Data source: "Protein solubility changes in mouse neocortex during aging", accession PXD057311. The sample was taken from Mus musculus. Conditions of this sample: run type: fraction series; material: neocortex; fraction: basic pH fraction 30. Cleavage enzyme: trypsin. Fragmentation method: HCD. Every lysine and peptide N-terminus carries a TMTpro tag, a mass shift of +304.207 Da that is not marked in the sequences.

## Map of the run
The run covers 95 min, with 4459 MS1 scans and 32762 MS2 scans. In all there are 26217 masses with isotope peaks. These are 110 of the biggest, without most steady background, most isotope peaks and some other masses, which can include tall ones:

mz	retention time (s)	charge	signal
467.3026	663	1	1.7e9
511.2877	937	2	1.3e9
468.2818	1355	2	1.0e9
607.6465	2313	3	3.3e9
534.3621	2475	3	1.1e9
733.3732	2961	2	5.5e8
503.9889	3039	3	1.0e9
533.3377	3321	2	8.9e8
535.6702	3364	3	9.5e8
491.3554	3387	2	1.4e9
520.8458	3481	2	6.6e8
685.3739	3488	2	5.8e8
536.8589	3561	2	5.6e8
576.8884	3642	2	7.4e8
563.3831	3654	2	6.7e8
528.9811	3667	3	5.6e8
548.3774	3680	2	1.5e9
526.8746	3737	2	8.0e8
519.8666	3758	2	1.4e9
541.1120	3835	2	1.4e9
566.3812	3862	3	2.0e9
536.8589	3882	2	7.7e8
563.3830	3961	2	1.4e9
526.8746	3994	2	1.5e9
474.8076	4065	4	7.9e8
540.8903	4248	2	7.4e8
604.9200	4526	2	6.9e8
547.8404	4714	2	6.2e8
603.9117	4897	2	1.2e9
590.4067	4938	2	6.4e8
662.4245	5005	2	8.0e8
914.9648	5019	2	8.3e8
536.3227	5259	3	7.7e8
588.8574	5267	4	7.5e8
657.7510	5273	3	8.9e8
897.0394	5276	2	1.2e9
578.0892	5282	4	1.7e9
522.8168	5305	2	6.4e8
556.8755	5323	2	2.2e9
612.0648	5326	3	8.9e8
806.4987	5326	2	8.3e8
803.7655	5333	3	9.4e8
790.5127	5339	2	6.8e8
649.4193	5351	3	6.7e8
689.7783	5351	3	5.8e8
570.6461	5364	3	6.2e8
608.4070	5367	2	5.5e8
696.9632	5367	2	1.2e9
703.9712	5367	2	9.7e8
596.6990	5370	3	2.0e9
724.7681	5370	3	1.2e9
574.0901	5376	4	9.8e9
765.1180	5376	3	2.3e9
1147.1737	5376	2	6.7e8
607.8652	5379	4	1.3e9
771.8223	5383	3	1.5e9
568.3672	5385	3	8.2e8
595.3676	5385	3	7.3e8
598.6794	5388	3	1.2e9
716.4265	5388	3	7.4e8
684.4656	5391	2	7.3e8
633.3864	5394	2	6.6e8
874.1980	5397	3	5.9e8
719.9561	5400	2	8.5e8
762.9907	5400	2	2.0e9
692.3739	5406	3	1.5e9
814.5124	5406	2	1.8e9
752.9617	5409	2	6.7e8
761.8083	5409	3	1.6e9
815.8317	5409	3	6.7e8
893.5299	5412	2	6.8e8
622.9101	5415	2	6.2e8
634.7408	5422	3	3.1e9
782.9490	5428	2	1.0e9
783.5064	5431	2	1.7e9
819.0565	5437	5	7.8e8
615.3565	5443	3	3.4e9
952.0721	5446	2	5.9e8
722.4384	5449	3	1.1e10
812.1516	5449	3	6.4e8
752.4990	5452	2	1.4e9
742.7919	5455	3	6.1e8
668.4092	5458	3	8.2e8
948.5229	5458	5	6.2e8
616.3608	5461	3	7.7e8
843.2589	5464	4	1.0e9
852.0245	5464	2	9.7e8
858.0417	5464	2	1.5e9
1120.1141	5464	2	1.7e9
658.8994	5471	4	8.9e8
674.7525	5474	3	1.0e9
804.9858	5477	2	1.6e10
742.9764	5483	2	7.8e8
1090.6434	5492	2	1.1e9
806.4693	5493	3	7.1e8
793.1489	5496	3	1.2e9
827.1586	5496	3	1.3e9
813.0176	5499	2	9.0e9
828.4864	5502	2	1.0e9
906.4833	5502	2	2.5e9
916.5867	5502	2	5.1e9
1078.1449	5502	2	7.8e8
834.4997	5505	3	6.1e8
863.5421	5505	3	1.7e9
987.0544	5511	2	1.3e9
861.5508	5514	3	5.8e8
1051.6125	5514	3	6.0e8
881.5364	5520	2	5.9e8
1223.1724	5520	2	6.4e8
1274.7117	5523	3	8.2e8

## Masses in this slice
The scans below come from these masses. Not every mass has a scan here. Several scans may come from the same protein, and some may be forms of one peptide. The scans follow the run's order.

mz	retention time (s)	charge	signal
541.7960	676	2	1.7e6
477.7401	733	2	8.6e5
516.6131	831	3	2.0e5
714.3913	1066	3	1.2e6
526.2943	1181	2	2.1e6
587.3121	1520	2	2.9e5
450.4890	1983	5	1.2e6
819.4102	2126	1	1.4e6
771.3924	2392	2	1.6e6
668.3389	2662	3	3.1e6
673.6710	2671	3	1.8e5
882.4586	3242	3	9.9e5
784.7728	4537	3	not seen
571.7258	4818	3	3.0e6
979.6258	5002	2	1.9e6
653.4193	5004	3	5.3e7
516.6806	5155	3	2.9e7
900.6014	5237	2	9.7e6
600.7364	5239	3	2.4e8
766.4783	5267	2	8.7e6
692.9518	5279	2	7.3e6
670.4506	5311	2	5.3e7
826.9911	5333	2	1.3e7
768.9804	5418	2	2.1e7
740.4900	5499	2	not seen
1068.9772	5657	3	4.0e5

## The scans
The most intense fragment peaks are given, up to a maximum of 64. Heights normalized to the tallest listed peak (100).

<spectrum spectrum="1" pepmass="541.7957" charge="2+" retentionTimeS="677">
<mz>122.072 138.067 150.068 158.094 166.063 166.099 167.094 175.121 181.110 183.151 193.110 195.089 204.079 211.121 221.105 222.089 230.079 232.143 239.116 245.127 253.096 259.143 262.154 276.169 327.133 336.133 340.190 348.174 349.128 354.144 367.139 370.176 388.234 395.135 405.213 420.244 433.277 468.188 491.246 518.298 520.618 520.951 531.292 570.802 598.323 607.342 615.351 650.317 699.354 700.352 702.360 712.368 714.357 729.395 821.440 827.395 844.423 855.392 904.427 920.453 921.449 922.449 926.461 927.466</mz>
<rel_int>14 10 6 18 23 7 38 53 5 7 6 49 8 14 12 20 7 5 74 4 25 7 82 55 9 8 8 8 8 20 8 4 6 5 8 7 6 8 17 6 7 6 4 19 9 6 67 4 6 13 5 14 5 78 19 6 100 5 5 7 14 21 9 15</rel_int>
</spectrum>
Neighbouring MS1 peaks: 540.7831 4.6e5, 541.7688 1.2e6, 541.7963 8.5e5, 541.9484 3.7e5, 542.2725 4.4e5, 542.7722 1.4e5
Matched peaks: 175.121 y1 +R | 262.154 y2 +S | 650.317 y6 | 433.277 b1 +Q | 607.342 b3 +SS | 821.440 b5 +VD | 158.094 y1-NH3 | 245.127 y2-NH3
Putative peptide: QSSVDSR
Reliability: fairly high, 90%
Lower-ranked matches: -
Protein: Protein TANC2 (Tanc2, A2A690)

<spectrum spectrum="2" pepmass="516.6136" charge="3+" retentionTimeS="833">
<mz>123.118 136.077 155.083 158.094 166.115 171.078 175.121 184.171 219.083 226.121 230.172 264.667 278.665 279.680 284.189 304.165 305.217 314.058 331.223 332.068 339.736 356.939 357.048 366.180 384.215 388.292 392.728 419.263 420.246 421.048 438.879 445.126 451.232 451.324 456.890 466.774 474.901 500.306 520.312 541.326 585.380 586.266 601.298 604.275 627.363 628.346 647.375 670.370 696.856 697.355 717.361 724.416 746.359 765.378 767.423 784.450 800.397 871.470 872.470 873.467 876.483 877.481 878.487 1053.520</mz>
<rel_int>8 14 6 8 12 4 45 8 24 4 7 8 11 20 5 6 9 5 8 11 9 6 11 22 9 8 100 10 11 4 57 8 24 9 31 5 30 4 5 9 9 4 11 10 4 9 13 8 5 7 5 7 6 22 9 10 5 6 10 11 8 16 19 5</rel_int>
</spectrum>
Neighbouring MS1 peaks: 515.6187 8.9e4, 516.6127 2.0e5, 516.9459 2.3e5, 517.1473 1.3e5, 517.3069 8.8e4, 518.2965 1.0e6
Matched peaks: 175.121 y1 +R | 331.223 y2 +R | 166.115 y2++ | 451.232 y7++ | 647.375 b3 +VQD | 158.094 y1-NH3 | 305.217 intact tag
Putative peptide: VQDPQTEDRR
Reliability: low, 50%
Lower-ranked matches: something unlisted - low, 50%
Protein: Fizzy-related protein homolog (Fzr1, Q9R1K5), if the peptide is right

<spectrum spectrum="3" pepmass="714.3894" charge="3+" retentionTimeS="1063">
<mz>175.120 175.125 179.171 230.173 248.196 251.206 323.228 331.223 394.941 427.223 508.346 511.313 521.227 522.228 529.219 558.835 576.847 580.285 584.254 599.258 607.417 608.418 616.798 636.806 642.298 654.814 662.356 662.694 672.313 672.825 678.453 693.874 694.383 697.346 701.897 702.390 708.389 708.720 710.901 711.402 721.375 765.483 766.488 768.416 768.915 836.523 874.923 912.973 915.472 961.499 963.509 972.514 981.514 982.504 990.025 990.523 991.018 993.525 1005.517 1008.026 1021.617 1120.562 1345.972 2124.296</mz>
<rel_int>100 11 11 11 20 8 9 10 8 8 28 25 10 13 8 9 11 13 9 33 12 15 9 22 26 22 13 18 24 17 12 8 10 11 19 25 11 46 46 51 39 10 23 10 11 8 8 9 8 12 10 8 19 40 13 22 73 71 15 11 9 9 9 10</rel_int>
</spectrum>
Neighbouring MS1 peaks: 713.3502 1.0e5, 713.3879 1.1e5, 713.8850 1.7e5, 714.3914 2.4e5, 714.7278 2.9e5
Matched peaks: 175.120 y1 +R | 331.223 y2 +R | 1021.617 y5 +EKE | 511.313 y5++ | 710.901 y9++ | 768.416 y10++ +D | 721.375 b4 | 1005.517 b7 +QGV | 1120.562 b8 +D | 701.897 y9-H2O++ | 702.390 y9-NH3++ | 708.389 precursor-H2O+++ | 708.720 precursor-NH3+++ | 711.402 y9++ 13C | 768.915 y10++ 13C
Putative peptide: TAEDQGVDEKERR
Reliability: low, 50%
Lower-ranked matches: something unlisted - low, 50%
Protein: Guanine nucleotide-binding protein G(olf) subunit alpha (Gnal, Q8CGK7), if the peptide is right

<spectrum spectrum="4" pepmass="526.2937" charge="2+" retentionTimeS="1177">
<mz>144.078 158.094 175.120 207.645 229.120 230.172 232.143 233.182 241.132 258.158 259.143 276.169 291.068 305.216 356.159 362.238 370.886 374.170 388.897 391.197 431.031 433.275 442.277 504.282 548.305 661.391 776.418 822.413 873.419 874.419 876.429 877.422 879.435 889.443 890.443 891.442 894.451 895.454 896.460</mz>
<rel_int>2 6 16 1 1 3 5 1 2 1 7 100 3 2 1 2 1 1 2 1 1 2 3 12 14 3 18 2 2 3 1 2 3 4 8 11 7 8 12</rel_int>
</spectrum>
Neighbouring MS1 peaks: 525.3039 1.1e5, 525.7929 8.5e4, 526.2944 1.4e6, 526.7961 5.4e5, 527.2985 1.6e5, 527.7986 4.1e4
Matched peaks: 175.120 y1 +R | 276.169 y2 +T | 391.197 y3 +D | 504.282 y4 +L | 362.238 b1 +G | 433.275 b2 +A | 548.305 b3 +D | 661.391 b4 +L | 776.418 b5 +D | 158.094 y1-NH3 | 258.158 y2-H2O | 259.143 y2-NH3 | 374.170 y3-NH3 | 229.120 int. DL | 305.216 intact tag
Putative peptide: GADLDTR
Reliability: high, 99%
Lower-ranked matches: -
Protein: Netrin receptor UNC5A (Unc5a, Q8K1S4)

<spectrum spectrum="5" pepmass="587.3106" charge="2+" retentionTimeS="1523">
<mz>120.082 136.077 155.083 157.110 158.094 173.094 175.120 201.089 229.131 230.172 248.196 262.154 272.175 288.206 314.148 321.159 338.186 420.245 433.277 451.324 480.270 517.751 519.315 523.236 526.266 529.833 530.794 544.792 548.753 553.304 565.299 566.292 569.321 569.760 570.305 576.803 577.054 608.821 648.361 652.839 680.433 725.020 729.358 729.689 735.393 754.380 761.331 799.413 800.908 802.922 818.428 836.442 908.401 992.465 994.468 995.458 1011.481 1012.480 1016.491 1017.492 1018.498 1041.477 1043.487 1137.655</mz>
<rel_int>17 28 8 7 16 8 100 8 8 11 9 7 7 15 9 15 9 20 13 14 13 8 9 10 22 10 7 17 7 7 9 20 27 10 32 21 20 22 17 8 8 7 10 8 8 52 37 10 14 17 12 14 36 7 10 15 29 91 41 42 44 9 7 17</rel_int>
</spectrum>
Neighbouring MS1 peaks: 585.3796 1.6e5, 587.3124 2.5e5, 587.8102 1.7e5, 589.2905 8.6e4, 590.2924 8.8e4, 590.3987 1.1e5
Matched peaks: 175.120 y1 +R | 338.186 y2 +Y | 526.266 y4 +ST | 754.380 y6 +VE | 420.245 b1 +D | 519.315 b2 +V | 648.361 b3 +E | 735.393 b4 +S | 836.442 b5 +T | 157.110 y1-H2O | 158.094 y1-NH3 | 321.159 y2-NH3 | 818.428 b5-H2O | 136.077 immonium Y
Putative peptide: DVESTYR
Reliability: high, 99%
Lower-ranked matches: -
Protein: Dual specificity protein kinase CLK4 (Clk4, O35493)

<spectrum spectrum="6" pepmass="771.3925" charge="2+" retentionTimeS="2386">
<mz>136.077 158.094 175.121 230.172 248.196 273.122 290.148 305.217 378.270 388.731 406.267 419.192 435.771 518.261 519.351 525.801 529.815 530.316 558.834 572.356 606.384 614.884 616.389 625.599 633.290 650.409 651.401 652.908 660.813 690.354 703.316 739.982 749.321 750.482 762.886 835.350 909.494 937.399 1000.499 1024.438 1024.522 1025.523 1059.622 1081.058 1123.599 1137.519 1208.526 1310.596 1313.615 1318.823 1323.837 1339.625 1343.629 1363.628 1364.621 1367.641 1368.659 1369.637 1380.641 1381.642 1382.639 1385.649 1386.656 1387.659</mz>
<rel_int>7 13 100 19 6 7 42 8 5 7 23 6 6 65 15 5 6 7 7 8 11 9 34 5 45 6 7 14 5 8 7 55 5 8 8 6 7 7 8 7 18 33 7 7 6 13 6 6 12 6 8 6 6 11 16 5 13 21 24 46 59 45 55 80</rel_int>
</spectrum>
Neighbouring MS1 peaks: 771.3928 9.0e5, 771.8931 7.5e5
Matched peaks: 175.121 y1 +R | 290.148 y2 +D | 419.192 y3 +E | 518.261 y4 +V | 633.290 y5 +D | 835.350 y7 +SD | 406.267 b1 +T | 519.351 b2 +L | 606.384 b3 +S | 909.494 b6 +TSD | 1024.522 b7 +D | 1123.599 b8 +V | 158.094 y1-NH3 | 273.122 y2-NH3 | 378.270 a1 | 305.217 intact tag
Putative peptide: TLSTSDDVEDR
Reliability: high, 99%
Lower-ranked matches: -
Protein: Exocyst complex component 4 (Exoc4, O35382)

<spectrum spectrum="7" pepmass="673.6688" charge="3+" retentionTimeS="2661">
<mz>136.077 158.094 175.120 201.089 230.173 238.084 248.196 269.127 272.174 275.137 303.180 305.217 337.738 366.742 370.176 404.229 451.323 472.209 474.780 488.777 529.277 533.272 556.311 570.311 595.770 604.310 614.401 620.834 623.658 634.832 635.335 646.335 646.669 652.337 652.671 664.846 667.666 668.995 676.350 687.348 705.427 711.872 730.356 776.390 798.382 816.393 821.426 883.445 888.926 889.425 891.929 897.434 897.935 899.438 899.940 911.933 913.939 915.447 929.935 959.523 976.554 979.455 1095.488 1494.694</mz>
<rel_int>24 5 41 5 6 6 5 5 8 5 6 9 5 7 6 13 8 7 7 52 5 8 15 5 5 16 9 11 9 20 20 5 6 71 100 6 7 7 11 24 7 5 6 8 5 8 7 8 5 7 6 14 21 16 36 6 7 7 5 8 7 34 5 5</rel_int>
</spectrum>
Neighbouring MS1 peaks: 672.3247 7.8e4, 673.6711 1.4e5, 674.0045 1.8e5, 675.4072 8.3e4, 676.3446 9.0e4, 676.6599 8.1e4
Matched peaks: 175.120 y1 +R | 303.180 y2 +Q | 404.229 y3 +T | 533.272 y4 +E | 604.310 y5 +A | 976.554 b6 | 488.777 b6++ | 570.311 b7++ +Y | 634.832 b8++ +E | 158.094 y1-NH3 | 687.348 y6-CH4SO | 816.393 y7-CH4SO | 979.455 y8-CH4SO | 1494.694 y13-CH4SO | 614.401 b3-NH3 | 959.523 b6-NH3 | 913.939 b13-H2O++ | 652.337 precursor-CH4SO+++ | 667.666 precursor-H2O+++ | 136.077 immonium Y | 305.217 intact tag | 635.335 b8++ 13C | 652.671 precursor-CH4SO+++ 13C
Putative peptide: RVAETDYEM[+15.9949]AETQR
Reliability: high, 98%
Lower-ranked matches: -
Protein: a variant or close relative of Neurofibromin (Nf1, Q04690)

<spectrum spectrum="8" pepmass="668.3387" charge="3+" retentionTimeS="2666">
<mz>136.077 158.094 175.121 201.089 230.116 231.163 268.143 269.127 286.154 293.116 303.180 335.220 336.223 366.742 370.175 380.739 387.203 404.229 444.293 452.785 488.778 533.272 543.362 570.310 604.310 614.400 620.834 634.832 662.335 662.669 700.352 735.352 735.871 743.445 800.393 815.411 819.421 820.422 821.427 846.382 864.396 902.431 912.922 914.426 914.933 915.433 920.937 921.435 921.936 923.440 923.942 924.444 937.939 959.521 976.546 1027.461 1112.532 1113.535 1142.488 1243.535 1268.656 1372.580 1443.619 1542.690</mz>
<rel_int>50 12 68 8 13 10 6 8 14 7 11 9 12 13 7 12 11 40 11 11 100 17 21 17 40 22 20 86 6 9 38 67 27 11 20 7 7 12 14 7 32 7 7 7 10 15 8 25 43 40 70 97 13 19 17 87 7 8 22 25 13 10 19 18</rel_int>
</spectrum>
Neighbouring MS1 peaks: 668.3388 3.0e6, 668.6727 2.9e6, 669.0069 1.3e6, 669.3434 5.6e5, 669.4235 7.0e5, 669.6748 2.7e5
Relative to scan 7, this peptide measures about 15.99 Da lighter. Shared peaks include that scan's b6++, b7++, b8++, y1, y2, y3, y4 and y5.
Matched peaks: 175.121 y1 +R | 303.180 y2 +Q | 404.229 y3 +T | 533.272 y4 +E | 604.310 y5 +A | 735.352 y6 +M | 864.396 y7 +E | 1027.461 y8 +Y | 1142.488 y9 +D | 1243.535 y10 +T | 1372.580 y11 +E | 1443.619 y12 +A | 1542.690 y13 +V | 231.163 b1++ +R | 380.739 b4++ +VAE | 976.546 b6 +TD | 488.778 b6++ | 570.310 b7++ +Y | 1268.656 b8 +E | 634.832 b8++ | 700.352 b9++ +M | 735.871 b10++ +A | 800.393 b11++ +E | 158.094 y1-NH3 | 286.154 y2-NH3 | 387.203 y3-NH3 | 846.382 y7-H2O | 543.362 b2-NH3 | 614.400 b3-NH3 | 743.445 b4-NH3 | 959.521 b6-NH3 | 662.335 precursor-H2O+++ | 662.669 precursor-NH3+++ | 201.089 int. AE | 230.116 int. TQ | 293.116 int. YE | 136.077 immonium Y
Putative peptide: RVAETDYEMAETQR
Reliability: high, 99%
Lower-ranked matches: -
Protein: a variant or close relative of Neurofibromin (Nf1, Q04690)

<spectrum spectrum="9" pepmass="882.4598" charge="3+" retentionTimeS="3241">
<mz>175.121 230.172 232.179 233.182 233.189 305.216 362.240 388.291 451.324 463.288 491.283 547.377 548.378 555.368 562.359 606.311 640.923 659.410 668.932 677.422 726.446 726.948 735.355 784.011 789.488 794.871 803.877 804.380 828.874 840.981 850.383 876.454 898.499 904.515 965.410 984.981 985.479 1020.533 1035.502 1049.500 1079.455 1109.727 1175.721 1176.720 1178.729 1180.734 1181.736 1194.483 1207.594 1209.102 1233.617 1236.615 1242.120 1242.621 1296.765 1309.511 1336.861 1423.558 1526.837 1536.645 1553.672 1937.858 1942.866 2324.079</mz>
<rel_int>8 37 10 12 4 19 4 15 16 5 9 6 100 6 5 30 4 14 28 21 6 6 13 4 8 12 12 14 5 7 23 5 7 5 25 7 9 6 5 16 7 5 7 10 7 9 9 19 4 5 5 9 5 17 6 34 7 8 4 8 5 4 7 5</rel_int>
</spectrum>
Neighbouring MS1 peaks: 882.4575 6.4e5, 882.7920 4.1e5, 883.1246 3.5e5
Matched peaks: 451.324 y1 +K | 548.378 y2 +P | 677.422 y3 +E | 1109.727 y4 +K | 555.368 y4++ | 1336.861 y7 +GGL | 668.932 y7++ | 726.446 y8++ +D | 840.981 y10++ +ND | 898.499 y11++ +D | 1020.533 y13++ +ED | 362.240 b1 +G | 491.283 b2 +E | 606.311 b3 +D | 735.355 b4 +E | 850.383 b5 +D | 965.410 b6 +D | 1079.455 b7 +N | 1194.483 b8 +D | 1309.511 b9 +D | 1423.558 b11 +GG | 1536.645 b12 +L | 984.981 b13++ +K | 1049.500 b14++ +E | 659.410 y3-H2O | 463.288 a2 | 876.454 precursor-H2O+++ | 562.359 int. KE | 305.216 intact tag | 726.948 y8++ 13C | 985.479 b13++ 13C
Putative peptide: GEDEDDNDDGGLKEPK
Reliability: high, 99%
Lower-ranked matches: -
Protein: Chromodomain-helicase-DNA-binding protein 5 (Chd5, A2A8L1)

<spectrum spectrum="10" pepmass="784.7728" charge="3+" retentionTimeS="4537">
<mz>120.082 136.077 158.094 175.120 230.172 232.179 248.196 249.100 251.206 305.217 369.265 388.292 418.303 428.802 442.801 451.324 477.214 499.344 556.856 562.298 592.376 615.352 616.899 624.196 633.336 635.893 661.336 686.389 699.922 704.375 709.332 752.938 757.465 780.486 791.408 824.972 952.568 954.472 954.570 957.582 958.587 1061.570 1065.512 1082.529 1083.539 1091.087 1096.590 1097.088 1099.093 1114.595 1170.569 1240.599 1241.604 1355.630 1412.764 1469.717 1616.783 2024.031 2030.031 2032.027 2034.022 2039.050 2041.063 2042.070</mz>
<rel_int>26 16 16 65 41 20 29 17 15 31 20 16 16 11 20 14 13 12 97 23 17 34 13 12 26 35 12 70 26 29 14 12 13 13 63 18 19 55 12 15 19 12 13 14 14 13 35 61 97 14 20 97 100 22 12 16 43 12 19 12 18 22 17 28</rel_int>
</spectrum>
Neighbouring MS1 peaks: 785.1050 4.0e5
Matched peaks: 175.120 y1 +R | 562.298 y6 | 633.336 y7 +A | 704.375 y8 +A | 791.408 y9 +S | 954.472 y10 +Y | 1082.529 y11 +Q | 1240.599 y13 +AS | 1355.630 y14 +D | 369.265 b1++ +K | 442.801 b2++ +F | 499.344 b3++ +L | 556.856 b4++ +D | 592.376 b5++ +A | 635.893 b6++ +S | 699.922 b7++ +Q | 824.972 b9++ +YS | 158.094 y1-NH3 | 1065.512 y11-NH3 | 120.082 immonium F | 136.077 immonium Y | 305.217 intact tag | 1083.539 y11 13C | 1241.604 y13 13C
Putative peptide: KFLDASQYSAAGGSSVR
Reliability: high, 99%
Lower-ranked matches: -
Protein: Exocyst complex component 4 (Exoc4, O35382)

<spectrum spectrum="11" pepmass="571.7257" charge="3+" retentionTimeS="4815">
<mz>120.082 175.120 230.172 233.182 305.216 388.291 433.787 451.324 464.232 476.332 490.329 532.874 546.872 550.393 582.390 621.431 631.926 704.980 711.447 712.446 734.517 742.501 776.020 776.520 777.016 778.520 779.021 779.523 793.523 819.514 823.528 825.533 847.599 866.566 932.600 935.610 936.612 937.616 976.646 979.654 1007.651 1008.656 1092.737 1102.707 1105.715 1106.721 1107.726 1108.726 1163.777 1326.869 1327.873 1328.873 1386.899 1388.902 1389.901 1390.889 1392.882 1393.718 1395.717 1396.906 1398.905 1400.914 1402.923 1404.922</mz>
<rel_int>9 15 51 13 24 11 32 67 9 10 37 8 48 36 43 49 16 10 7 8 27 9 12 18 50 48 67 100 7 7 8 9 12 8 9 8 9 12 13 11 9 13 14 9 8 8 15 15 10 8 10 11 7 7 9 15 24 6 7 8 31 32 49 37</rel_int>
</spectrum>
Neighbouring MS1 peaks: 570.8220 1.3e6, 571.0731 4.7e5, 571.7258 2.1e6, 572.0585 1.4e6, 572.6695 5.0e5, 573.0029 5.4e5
Matched peaks: 451.324 y1 +K | 550.393 y2 +V | 621.431 y3 +A | 734.517 y4 +L | 847.599 y5 +L | 976.646 y6 +E | 866.566 b2 +KE | 433.787 b2++ | 979.654 b3 +L | 490.329 b3++ | 1092.737 b4 +L | 546.872 b4++ | 1163.777 b5 +A | 582.390 b5++ | 631.926 b6++ +V | 305.216 intact tag
Putative peptide: KELLAVK
Reliability: high, 99%
Lower-ranked matches: -
Protein: Phosphatase and actin regulator 3 (Phactr3, Q8BYK5)

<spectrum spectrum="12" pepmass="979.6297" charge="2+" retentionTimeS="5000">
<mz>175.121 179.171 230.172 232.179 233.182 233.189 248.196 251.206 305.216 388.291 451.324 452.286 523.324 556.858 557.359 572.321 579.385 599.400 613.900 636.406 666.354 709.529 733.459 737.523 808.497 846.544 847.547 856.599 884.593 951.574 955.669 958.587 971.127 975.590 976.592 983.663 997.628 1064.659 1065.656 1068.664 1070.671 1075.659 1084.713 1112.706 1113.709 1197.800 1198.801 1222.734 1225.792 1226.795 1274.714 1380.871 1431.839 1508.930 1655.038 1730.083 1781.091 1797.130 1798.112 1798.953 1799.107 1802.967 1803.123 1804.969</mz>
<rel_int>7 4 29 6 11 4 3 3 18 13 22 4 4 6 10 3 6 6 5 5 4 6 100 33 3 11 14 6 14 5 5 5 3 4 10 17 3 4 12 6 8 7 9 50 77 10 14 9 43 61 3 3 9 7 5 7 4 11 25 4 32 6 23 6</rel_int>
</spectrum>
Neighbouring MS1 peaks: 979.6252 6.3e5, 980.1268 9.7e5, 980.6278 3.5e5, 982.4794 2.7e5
Matched peaks: 451.324 y1 +K | 579.385 y2 +Q | 636.406 y3 +G | 733.459 y4 +P | 846.544 y5 +I | 975.590 y6 +E | 737.523 b1 +K | 884.593 b2 +F | 983.663 b3 +V | 1112.706 b4 +E | 556.858 b4++ | 1225.792 b5 +I | 709.529 a1 | 856.599 a2 | 955.669 a3 | 1084.713 a4 | 1197.800 a5 | 305.216 intact tag | 1198.801 a5 13C | 1226.795 b5 13C
Putative peptide: KFVEIPGQK
Reliability: high, 99%
Lower-ranked matches: -
Protein: Lupus La protein homolog (Ssb, P32067)

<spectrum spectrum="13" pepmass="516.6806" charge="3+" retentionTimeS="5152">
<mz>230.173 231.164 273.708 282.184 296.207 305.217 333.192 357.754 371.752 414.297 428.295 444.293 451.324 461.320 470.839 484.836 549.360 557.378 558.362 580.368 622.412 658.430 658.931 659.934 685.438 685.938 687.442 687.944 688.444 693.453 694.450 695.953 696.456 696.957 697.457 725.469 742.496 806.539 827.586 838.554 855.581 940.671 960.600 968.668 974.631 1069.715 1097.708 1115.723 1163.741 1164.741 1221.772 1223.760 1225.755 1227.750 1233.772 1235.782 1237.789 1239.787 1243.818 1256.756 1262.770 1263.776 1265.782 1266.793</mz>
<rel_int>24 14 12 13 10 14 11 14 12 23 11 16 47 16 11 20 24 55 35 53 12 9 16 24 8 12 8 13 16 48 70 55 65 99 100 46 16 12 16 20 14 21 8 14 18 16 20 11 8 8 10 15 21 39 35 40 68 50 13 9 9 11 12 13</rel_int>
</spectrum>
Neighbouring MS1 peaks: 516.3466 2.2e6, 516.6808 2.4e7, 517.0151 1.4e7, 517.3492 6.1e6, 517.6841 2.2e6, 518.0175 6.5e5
Matched peaks: 451.324 y1 +K | 580.368 y2 +E | 693.453 y3 +L | 806.539 y4 +L | 974.631 y6 +PA | 461.320 b1 +R | 231.164 b1++ | 742.496 b4 +LPA | 371.752 b4++ | 855.581 b5 +L | 428.295 b5++ | 968.668 b6 +L | 484.836 b6++ | 1097.708 b7 +E | 549.360 b7++ | 557.378 b2-NH3 | 725.469 b4-NH3 | 838.554 b5-NH3 | 827.586 a5 | 940.671 a6 | 1069.715 a7 | 282.184 int. LPA | 305.217 intact tag
Putative peptide: RLPALLEK
Reliability: high, 99%
Lower-ranked matches: -
Protein: Inositol 1,4,5-trisphosphate-gated calcium channel ITPR1 (Itpr1, P11881) (or a close relative)

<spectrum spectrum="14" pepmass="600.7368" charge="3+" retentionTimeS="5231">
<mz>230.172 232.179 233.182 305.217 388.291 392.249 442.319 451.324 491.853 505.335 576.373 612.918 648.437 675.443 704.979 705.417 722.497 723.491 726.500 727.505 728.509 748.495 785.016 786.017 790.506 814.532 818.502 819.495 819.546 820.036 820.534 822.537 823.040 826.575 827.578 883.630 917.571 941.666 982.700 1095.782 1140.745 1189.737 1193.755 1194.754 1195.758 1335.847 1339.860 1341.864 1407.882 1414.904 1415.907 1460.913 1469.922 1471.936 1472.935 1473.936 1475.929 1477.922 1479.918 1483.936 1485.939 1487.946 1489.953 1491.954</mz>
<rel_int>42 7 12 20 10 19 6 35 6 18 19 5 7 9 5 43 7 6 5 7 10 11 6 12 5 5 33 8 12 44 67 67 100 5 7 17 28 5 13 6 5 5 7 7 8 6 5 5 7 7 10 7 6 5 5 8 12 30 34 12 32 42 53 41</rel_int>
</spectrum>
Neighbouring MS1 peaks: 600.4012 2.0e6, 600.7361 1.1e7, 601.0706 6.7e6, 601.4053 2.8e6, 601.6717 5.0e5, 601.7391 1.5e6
Matched peaks: 451.324 y1 +K | 883.630 y2 +K | 442.319 y2++ | 982.700 y3 +V | 491.853 y3++ | 1095.782 y4 +I | 612.918 y5++ +E | 648.437 y6++ +A | 704.979 y7++ +L | 392.249 b1 +S | 505.335 b2 +L | 576.373 b3 +A | 705.417 b4 +E | 818.502 b5 +I | 917.571 b6 +V | 675.443 b7++ +K | 790.506 a5 | 305.217 intact tag
Putative peptide: SLAEIVKK
Reliability: high, 99%
Lower-ranked matches: -
Protein: V-type proton ATPase subunit C 1 (Atp6v1c1, Q9Z1G3)

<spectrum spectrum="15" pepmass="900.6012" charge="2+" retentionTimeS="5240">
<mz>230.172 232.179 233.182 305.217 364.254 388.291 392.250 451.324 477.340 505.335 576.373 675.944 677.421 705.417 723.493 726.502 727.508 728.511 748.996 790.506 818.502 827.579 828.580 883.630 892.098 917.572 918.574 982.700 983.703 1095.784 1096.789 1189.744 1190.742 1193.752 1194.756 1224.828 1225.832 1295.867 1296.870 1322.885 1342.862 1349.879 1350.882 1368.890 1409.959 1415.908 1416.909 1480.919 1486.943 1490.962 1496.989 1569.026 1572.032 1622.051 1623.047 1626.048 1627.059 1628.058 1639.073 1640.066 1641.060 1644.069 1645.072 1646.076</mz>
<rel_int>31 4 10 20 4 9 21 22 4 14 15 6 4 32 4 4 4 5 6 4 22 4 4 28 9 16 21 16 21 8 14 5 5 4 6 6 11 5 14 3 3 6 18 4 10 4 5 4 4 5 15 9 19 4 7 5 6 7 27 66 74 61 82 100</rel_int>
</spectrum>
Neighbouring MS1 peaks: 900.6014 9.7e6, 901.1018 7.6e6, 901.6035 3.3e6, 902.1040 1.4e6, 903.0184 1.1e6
The same neutral mass as scan 14, in a different charge state and at about the same time. Recurring here: scan 14's b3, b4, b5, b6, y1, y2, y3 and y4.
Matched peaks: 451.324 y1 +K | 883.630 y2 +K | 982.700 y3 +V | 1095.784 y4 +I | 1224.828 y5 +E | 1295.867 y6 +A | 392.250 b1 +S | 505.335 b2 +L | 576.373 b3 +A | 705.417 b4 +E | 818.502 b5 +I | 917.572 b6 +V | 1349.879 b7 +K | 364.254 a1 | 477.340 a2 | 677.421 a4 | 790.506 a5 | 305.217 intact tag
Putative peptide: SLAEIVKK
Reliability: high, 99%
Lower-ranked matches: -
Protein: V-type proton ATPase subunit C 1 (Atp6v1c1, Q9Z1G3)

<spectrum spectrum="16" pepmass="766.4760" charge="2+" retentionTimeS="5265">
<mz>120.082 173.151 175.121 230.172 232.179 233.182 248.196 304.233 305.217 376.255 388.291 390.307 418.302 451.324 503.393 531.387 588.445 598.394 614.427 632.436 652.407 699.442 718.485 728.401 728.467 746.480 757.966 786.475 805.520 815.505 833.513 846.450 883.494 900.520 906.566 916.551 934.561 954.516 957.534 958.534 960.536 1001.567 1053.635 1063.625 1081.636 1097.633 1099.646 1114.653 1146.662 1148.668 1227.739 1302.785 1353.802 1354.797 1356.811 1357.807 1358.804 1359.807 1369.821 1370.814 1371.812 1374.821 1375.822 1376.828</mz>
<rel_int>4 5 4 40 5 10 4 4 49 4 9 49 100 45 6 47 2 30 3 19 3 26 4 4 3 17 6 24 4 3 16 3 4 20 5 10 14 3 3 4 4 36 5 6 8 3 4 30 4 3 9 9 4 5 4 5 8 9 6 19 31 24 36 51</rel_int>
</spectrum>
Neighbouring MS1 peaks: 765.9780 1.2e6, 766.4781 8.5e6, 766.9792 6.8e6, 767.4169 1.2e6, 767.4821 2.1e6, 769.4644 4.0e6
Matched peaks: 451.324 y1 +K | 598.394 y2 +F | 699.442 y3 +T | 786.475 y4 +S | 900.520 y5 +N | 1001.567 y6 +T | 1114.653 y7 +I | 418.302 b1 +I | 531.387 b2 +I | 632.436 b3 +T | 746.480 b4 +N | 833.513 b5 +S | 934.561 b6 +T | 1081.636 b7 +F | 883.494 y5-NH3 | 1097.633 y7-NH3 | 614.427 b3-H2O | 728.467 b4-H2O | 815.505 b5-H2O | 916.551 b6-H2O | 1063.625 b7-H2O | 390.307 a1 | 503.393 a2 | 718.485 a4 | 805.520 a5 | 906.566 a6 | 1053.635 a7 | 757.966 precursor-NH3++ | 120.082 immonium F | 305.217 intact tag
Putative peptide: IITNSTFK
Reliability: high, 99%
Lower-ranked matches: -
Protein: a variant or close relative of Neurofibromin (Nf1, Q04690)

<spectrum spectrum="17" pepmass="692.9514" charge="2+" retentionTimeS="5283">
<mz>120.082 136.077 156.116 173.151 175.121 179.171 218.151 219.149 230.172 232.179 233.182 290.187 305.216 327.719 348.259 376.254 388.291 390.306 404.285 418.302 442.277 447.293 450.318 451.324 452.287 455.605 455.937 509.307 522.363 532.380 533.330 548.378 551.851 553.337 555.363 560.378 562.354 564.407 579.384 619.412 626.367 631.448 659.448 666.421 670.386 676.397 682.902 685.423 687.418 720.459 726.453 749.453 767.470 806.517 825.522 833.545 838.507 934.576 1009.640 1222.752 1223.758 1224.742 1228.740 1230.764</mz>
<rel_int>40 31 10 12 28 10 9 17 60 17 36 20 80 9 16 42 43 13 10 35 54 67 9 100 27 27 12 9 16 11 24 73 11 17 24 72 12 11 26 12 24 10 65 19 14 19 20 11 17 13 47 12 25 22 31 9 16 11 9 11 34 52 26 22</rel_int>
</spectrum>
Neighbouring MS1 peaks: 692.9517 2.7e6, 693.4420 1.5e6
Matched peaks: 451.324 y1 +K | 579.384 y2 +Q | 726.453 y3 +F | 825.522 y4 +V | 1009.640 y6 +AI | 376.254 b1 +A | 447.293 b2 +A | 560.378 b3 +I | 659.448 b4 +V | 806.517 b5 +F | 934.576 b6 +Q | 562.354 y2-NH3 | 348.259 a1 | 532.380 a3 | 631.448 a4 | 120.082 immonium F | 305.216 intact tag
Putative peptide: AAIVFQK
Reliability: low, 50%
Lower-ranked matches: AALVFQK - low, 50%
The I/L forms fit the peaks equally well.
Protein: Unconventional myosin-X (Myo10, F8VQB6) (or a close relative)

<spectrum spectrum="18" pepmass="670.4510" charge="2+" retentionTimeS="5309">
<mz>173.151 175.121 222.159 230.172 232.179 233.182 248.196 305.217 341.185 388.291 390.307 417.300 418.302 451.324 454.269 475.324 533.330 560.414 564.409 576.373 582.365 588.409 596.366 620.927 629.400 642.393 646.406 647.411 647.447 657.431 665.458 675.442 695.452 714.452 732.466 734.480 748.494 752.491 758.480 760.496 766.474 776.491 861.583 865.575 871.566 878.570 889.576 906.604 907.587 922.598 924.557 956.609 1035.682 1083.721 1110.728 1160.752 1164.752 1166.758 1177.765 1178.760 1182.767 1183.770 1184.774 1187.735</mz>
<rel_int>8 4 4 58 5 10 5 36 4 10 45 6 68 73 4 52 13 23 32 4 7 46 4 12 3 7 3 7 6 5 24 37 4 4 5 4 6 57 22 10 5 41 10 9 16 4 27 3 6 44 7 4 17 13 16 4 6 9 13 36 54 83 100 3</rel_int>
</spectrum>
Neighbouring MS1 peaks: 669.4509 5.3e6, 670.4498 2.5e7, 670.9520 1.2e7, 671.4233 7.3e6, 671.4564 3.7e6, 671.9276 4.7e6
Matched peaks: 451.324 y1 +K | 564.409 y2 +I | 665.458 y3 +T | 752.491 y4 +S | 865.575 y5 +I | 922.598 y6 +G | 418.302 b1 +L | 475.324 b2 +G | 588.409 b3 +I | 675.442 b4 +S | 776.491 b5 +T | 889.576 b6 +I | 647.447 y3-H2O | 734.480 y4-H2O | 657.431 b4-H2O | 758.480 b5-H2O | 871.566 b6-H2O | 390.307 a1 | 560.414 a3 | 748.494 a5 | 861.583 a6 | 305.217 intact tag
Putative peptide: LGISTIK
Reliability: high, 99%
Lower-ranked matches: -
Protein: Glycine amidinotransferase, mitochondrial (Gatm, Q9D964)
Further peaks fit a co-eluting peptide: IASAIMK [z=2] - 576.373 b3 | 582.365 y2 | 647.411 b4 | 695.452 y3 | 760.496 b5 | 924.557 y6

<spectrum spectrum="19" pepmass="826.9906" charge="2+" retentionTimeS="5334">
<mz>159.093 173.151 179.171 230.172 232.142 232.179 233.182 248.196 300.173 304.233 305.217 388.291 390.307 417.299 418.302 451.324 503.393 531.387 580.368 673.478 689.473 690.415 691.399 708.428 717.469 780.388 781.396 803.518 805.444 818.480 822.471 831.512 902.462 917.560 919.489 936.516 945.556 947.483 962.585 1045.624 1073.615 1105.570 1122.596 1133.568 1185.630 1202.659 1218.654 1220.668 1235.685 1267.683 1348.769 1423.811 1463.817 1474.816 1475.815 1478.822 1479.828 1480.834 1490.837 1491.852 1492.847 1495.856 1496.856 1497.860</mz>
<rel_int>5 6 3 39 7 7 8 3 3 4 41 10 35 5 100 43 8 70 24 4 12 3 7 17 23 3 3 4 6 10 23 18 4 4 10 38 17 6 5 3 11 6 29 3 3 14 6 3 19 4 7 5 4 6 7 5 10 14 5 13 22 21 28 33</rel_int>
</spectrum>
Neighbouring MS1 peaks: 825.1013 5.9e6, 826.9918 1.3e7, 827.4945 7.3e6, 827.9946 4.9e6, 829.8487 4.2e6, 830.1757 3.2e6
Matched peaks: 451.324 y1 +K | 580.368 y2 +E | 708.428 y3 +Q | 822.471 y4 +N | 936.516 y5 +N | 1122.596 y6 +W | 1235.685 y7 +L | 418.302 b1 +L | 531.387 b2 +L | 717.469 b3 +W | 831.512 b4 +N | 945.556 b5 +N | 1073.615 b6 +Q | 1202.659 b7 +E | 690.415 y3-H2O | 691.399 y3-NH3 | 805.444 y4-NH3 | 919.489 y5-NH3 | 1105.570 y6-NH3 | 1218.654 y7-NH3 | 1185.630 b7-NH3 | 390.307 a1 | 503.393 a2 | 689.473 a3 | 803.518 a4 | 917.560 a5 | 1045.624 a6 | 818.480 precursor-NH3++ | 300.173 int. LW | 159.093 immonium W | 305.217 intact tag
Putative peptide: LLWNNQEK
Reliability: high, 99%
Lower-ranked matches: -
Protein: Neurofibromin (Nf1, Q04690)

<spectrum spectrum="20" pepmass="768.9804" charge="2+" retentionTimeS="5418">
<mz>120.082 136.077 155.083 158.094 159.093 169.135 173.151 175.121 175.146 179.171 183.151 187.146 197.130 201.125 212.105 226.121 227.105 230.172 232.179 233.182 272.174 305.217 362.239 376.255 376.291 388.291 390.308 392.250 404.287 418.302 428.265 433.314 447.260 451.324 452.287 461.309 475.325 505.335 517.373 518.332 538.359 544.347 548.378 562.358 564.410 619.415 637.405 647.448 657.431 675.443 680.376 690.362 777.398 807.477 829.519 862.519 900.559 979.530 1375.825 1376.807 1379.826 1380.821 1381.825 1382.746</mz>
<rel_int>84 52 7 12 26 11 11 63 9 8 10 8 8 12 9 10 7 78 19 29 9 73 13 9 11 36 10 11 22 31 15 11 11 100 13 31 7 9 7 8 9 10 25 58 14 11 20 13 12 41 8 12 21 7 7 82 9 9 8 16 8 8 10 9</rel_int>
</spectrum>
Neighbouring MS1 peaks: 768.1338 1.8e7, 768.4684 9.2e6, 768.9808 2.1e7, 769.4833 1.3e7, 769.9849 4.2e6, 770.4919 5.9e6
Matched peaks: 451.324 y1 +K | 637.405 y2 +W | 862.519 y5 +PGA | 362.239 b1 +G | 461.309 b2 +V | 562.358 b3 +T | 675.443 b4 +L | 829.519 b6 +PG | 900.559 b7 +A | 544.347 b3-H2O | 657.431 b4-H2O | 433.314 a2 | 647.448 a4 | 226.121 int. PGA | 159.093 immonium W | 305.217 intact tag
Putative peptide: GVTLPGAWK
Reliability: high, 99%
Lower-ranked matches: -
Protein: Sodium-dependent proline transporter (Slc6a7, Q6PGE7)

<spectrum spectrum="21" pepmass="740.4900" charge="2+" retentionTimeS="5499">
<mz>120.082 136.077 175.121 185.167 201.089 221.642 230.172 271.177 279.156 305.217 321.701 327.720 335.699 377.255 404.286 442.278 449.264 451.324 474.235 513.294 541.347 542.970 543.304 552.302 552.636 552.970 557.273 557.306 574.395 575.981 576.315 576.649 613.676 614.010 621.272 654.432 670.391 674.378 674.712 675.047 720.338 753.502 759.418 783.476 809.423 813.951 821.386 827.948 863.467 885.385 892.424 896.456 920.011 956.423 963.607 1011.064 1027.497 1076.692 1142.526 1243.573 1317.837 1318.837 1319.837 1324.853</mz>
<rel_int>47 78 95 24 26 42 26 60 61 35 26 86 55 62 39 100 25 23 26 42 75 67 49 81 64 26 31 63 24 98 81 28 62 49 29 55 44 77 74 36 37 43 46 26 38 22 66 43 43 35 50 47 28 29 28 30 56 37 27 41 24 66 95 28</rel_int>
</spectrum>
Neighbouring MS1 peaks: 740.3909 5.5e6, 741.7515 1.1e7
Matched peaks: 175.121 y1 +R | 963.607 y9 | 1076.692 y10 +L | 404.286 b1 +V | 574.395 b3 +LG | 271.177 y2-NH3 | 305.217 intact tag
Putative peptide: VLGPPTPLILR
Reliability: medium, 70%
Lower-ranked matches: something unlisted - very low, 30%
Protein: Contactin-4 (Cntn4, Q69Z26), if the peptide is right

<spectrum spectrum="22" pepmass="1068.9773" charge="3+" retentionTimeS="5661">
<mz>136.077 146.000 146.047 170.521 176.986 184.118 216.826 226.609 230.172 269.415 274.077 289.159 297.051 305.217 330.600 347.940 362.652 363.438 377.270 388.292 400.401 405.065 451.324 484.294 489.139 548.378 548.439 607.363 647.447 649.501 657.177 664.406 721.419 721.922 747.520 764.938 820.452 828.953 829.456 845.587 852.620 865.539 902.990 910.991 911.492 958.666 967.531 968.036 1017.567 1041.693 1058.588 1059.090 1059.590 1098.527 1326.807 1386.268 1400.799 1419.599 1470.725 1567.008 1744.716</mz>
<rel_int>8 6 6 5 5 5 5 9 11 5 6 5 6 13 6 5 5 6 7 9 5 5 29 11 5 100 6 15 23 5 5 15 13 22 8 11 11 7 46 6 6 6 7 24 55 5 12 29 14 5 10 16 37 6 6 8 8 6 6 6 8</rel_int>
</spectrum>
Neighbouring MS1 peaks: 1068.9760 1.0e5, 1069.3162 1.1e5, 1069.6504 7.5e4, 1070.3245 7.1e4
Matched peaks: 451.324 y1 +K | 548.378 y2 +P | 647.447 y3 +V | 845.587 y5 +VV | 958.666 y6 +L | 484.294 b3++ +KDD | 607.363 b5++ +FV | 1326.807 b6 +L | 721.419 b7++ +D | 764.938 b8++ +S | 829.456 b9++ +E | 910.991 b10++ +Y | 967.531 b11++ +L | 820.452 b9-H2O++ | 1058.588 b13-H2O++ | 136.077 immonium Y | 305.217 intact tag | 721.922 b7++ 13C | 1059.090 b13-H2O++ 13C | 1059.590 b13-H2O++ 13C2
Putative peptide: KDDFVLDSEYLVTLLVVVPK
Reliability: high, 99%
Lower-ranked matches: -
Protein: V-type proton ATPase subunit C 1 (Atp6v1c1, Q9Z1G3)

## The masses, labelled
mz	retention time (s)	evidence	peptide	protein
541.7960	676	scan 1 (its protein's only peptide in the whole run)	QSSVDSR	Tanc2 (rests on one peptide)
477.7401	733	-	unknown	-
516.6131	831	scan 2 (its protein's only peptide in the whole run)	VQDPQTEDRR (only a guess)	Fzr1, if the peptide is right (rests on one peptide)
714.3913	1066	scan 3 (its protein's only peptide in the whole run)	TAEDQGVDEKERR (uncertain)	Gnal, if the peptide is right (rests on one peptide)
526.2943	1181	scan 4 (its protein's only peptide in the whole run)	GADLDTR	Unc5a (rests on one peptide)
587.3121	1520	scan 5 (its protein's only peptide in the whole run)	DVESTYR	Clk4 (rests on one peptide)
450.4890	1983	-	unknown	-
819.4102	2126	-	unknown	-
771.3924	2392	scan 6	TLSTSDDVEDR	Exoc4
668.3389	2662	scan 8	RVAETDYEMAETQR	a variant or close relative of Nf1
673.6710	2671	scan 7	RVAETDYEM[+15.9949]AETQR	a variant or close relative of Nf1
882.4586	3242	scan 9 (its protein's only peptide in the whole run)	GEDEDDNDDGGLKEPK	Chd5 (rests on one peptide)
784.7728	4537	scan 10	KFLDASQYSAAGGSSVR	Exoc4
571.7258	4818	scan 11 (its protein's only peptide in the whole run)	KELLAVK	Phactr3 (rests on one peptide)
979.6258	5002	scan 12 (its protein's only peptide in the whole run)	KFVEIPGQK	Ssb (rests on one peptide)
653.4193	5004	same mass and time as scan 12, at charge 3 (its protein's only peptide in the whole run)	KFVEIPGQK	Ssb (rests on one peptide)
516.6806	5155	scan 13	RLPALLEK	Itpr1 (or a close relative)
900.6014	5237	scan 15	SLAEIVKK	Atp6v1c1
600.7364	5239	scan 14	SLAEIVKK	Atp6v1c1
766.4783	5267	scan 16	IITNSTFK	a variant or close relative of Nf1
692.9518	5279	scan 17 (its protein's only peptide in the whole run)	AAIVFQK (I or L uncertain)	Myo10 (or a close relative) (rests on one peptide)
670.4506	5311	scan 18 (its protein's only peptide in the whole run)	LGISTIK	Gatm (rests on one peptide)
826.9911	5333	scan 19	LLWNNQEK	Nf1
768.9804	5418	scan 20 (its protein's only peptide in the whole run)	GVTLPGAWK	Slc6a7 (rests on one peptide)
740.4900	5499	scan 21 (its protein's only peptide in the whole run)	VLGPPTPLILR (uncertain)	Cntn4, if the peptide is right (rests on one peptide)
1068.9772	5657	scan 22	KDDFVLDSEYLVTLLVVVPK	Atp6v1c1

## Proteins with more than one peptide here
- Scans 6 and 10: 2 peptides of Exocyst complex component 4 (Exoc4, O35382). These scans cover residues 30-40 and 241-257 of its 975 residues.
- Scans 7, 8, 16 and 19: 3 peptides of Neurofibromin (Nf1, Q04690) or of its close relatives.
- Scans 14, 15 and 22: 2 peptides of V-type proton ATPase subunit C 1 (Atp6v1c1, Q9Z1G3). These scans cover residues 165-191 of its 382 residues.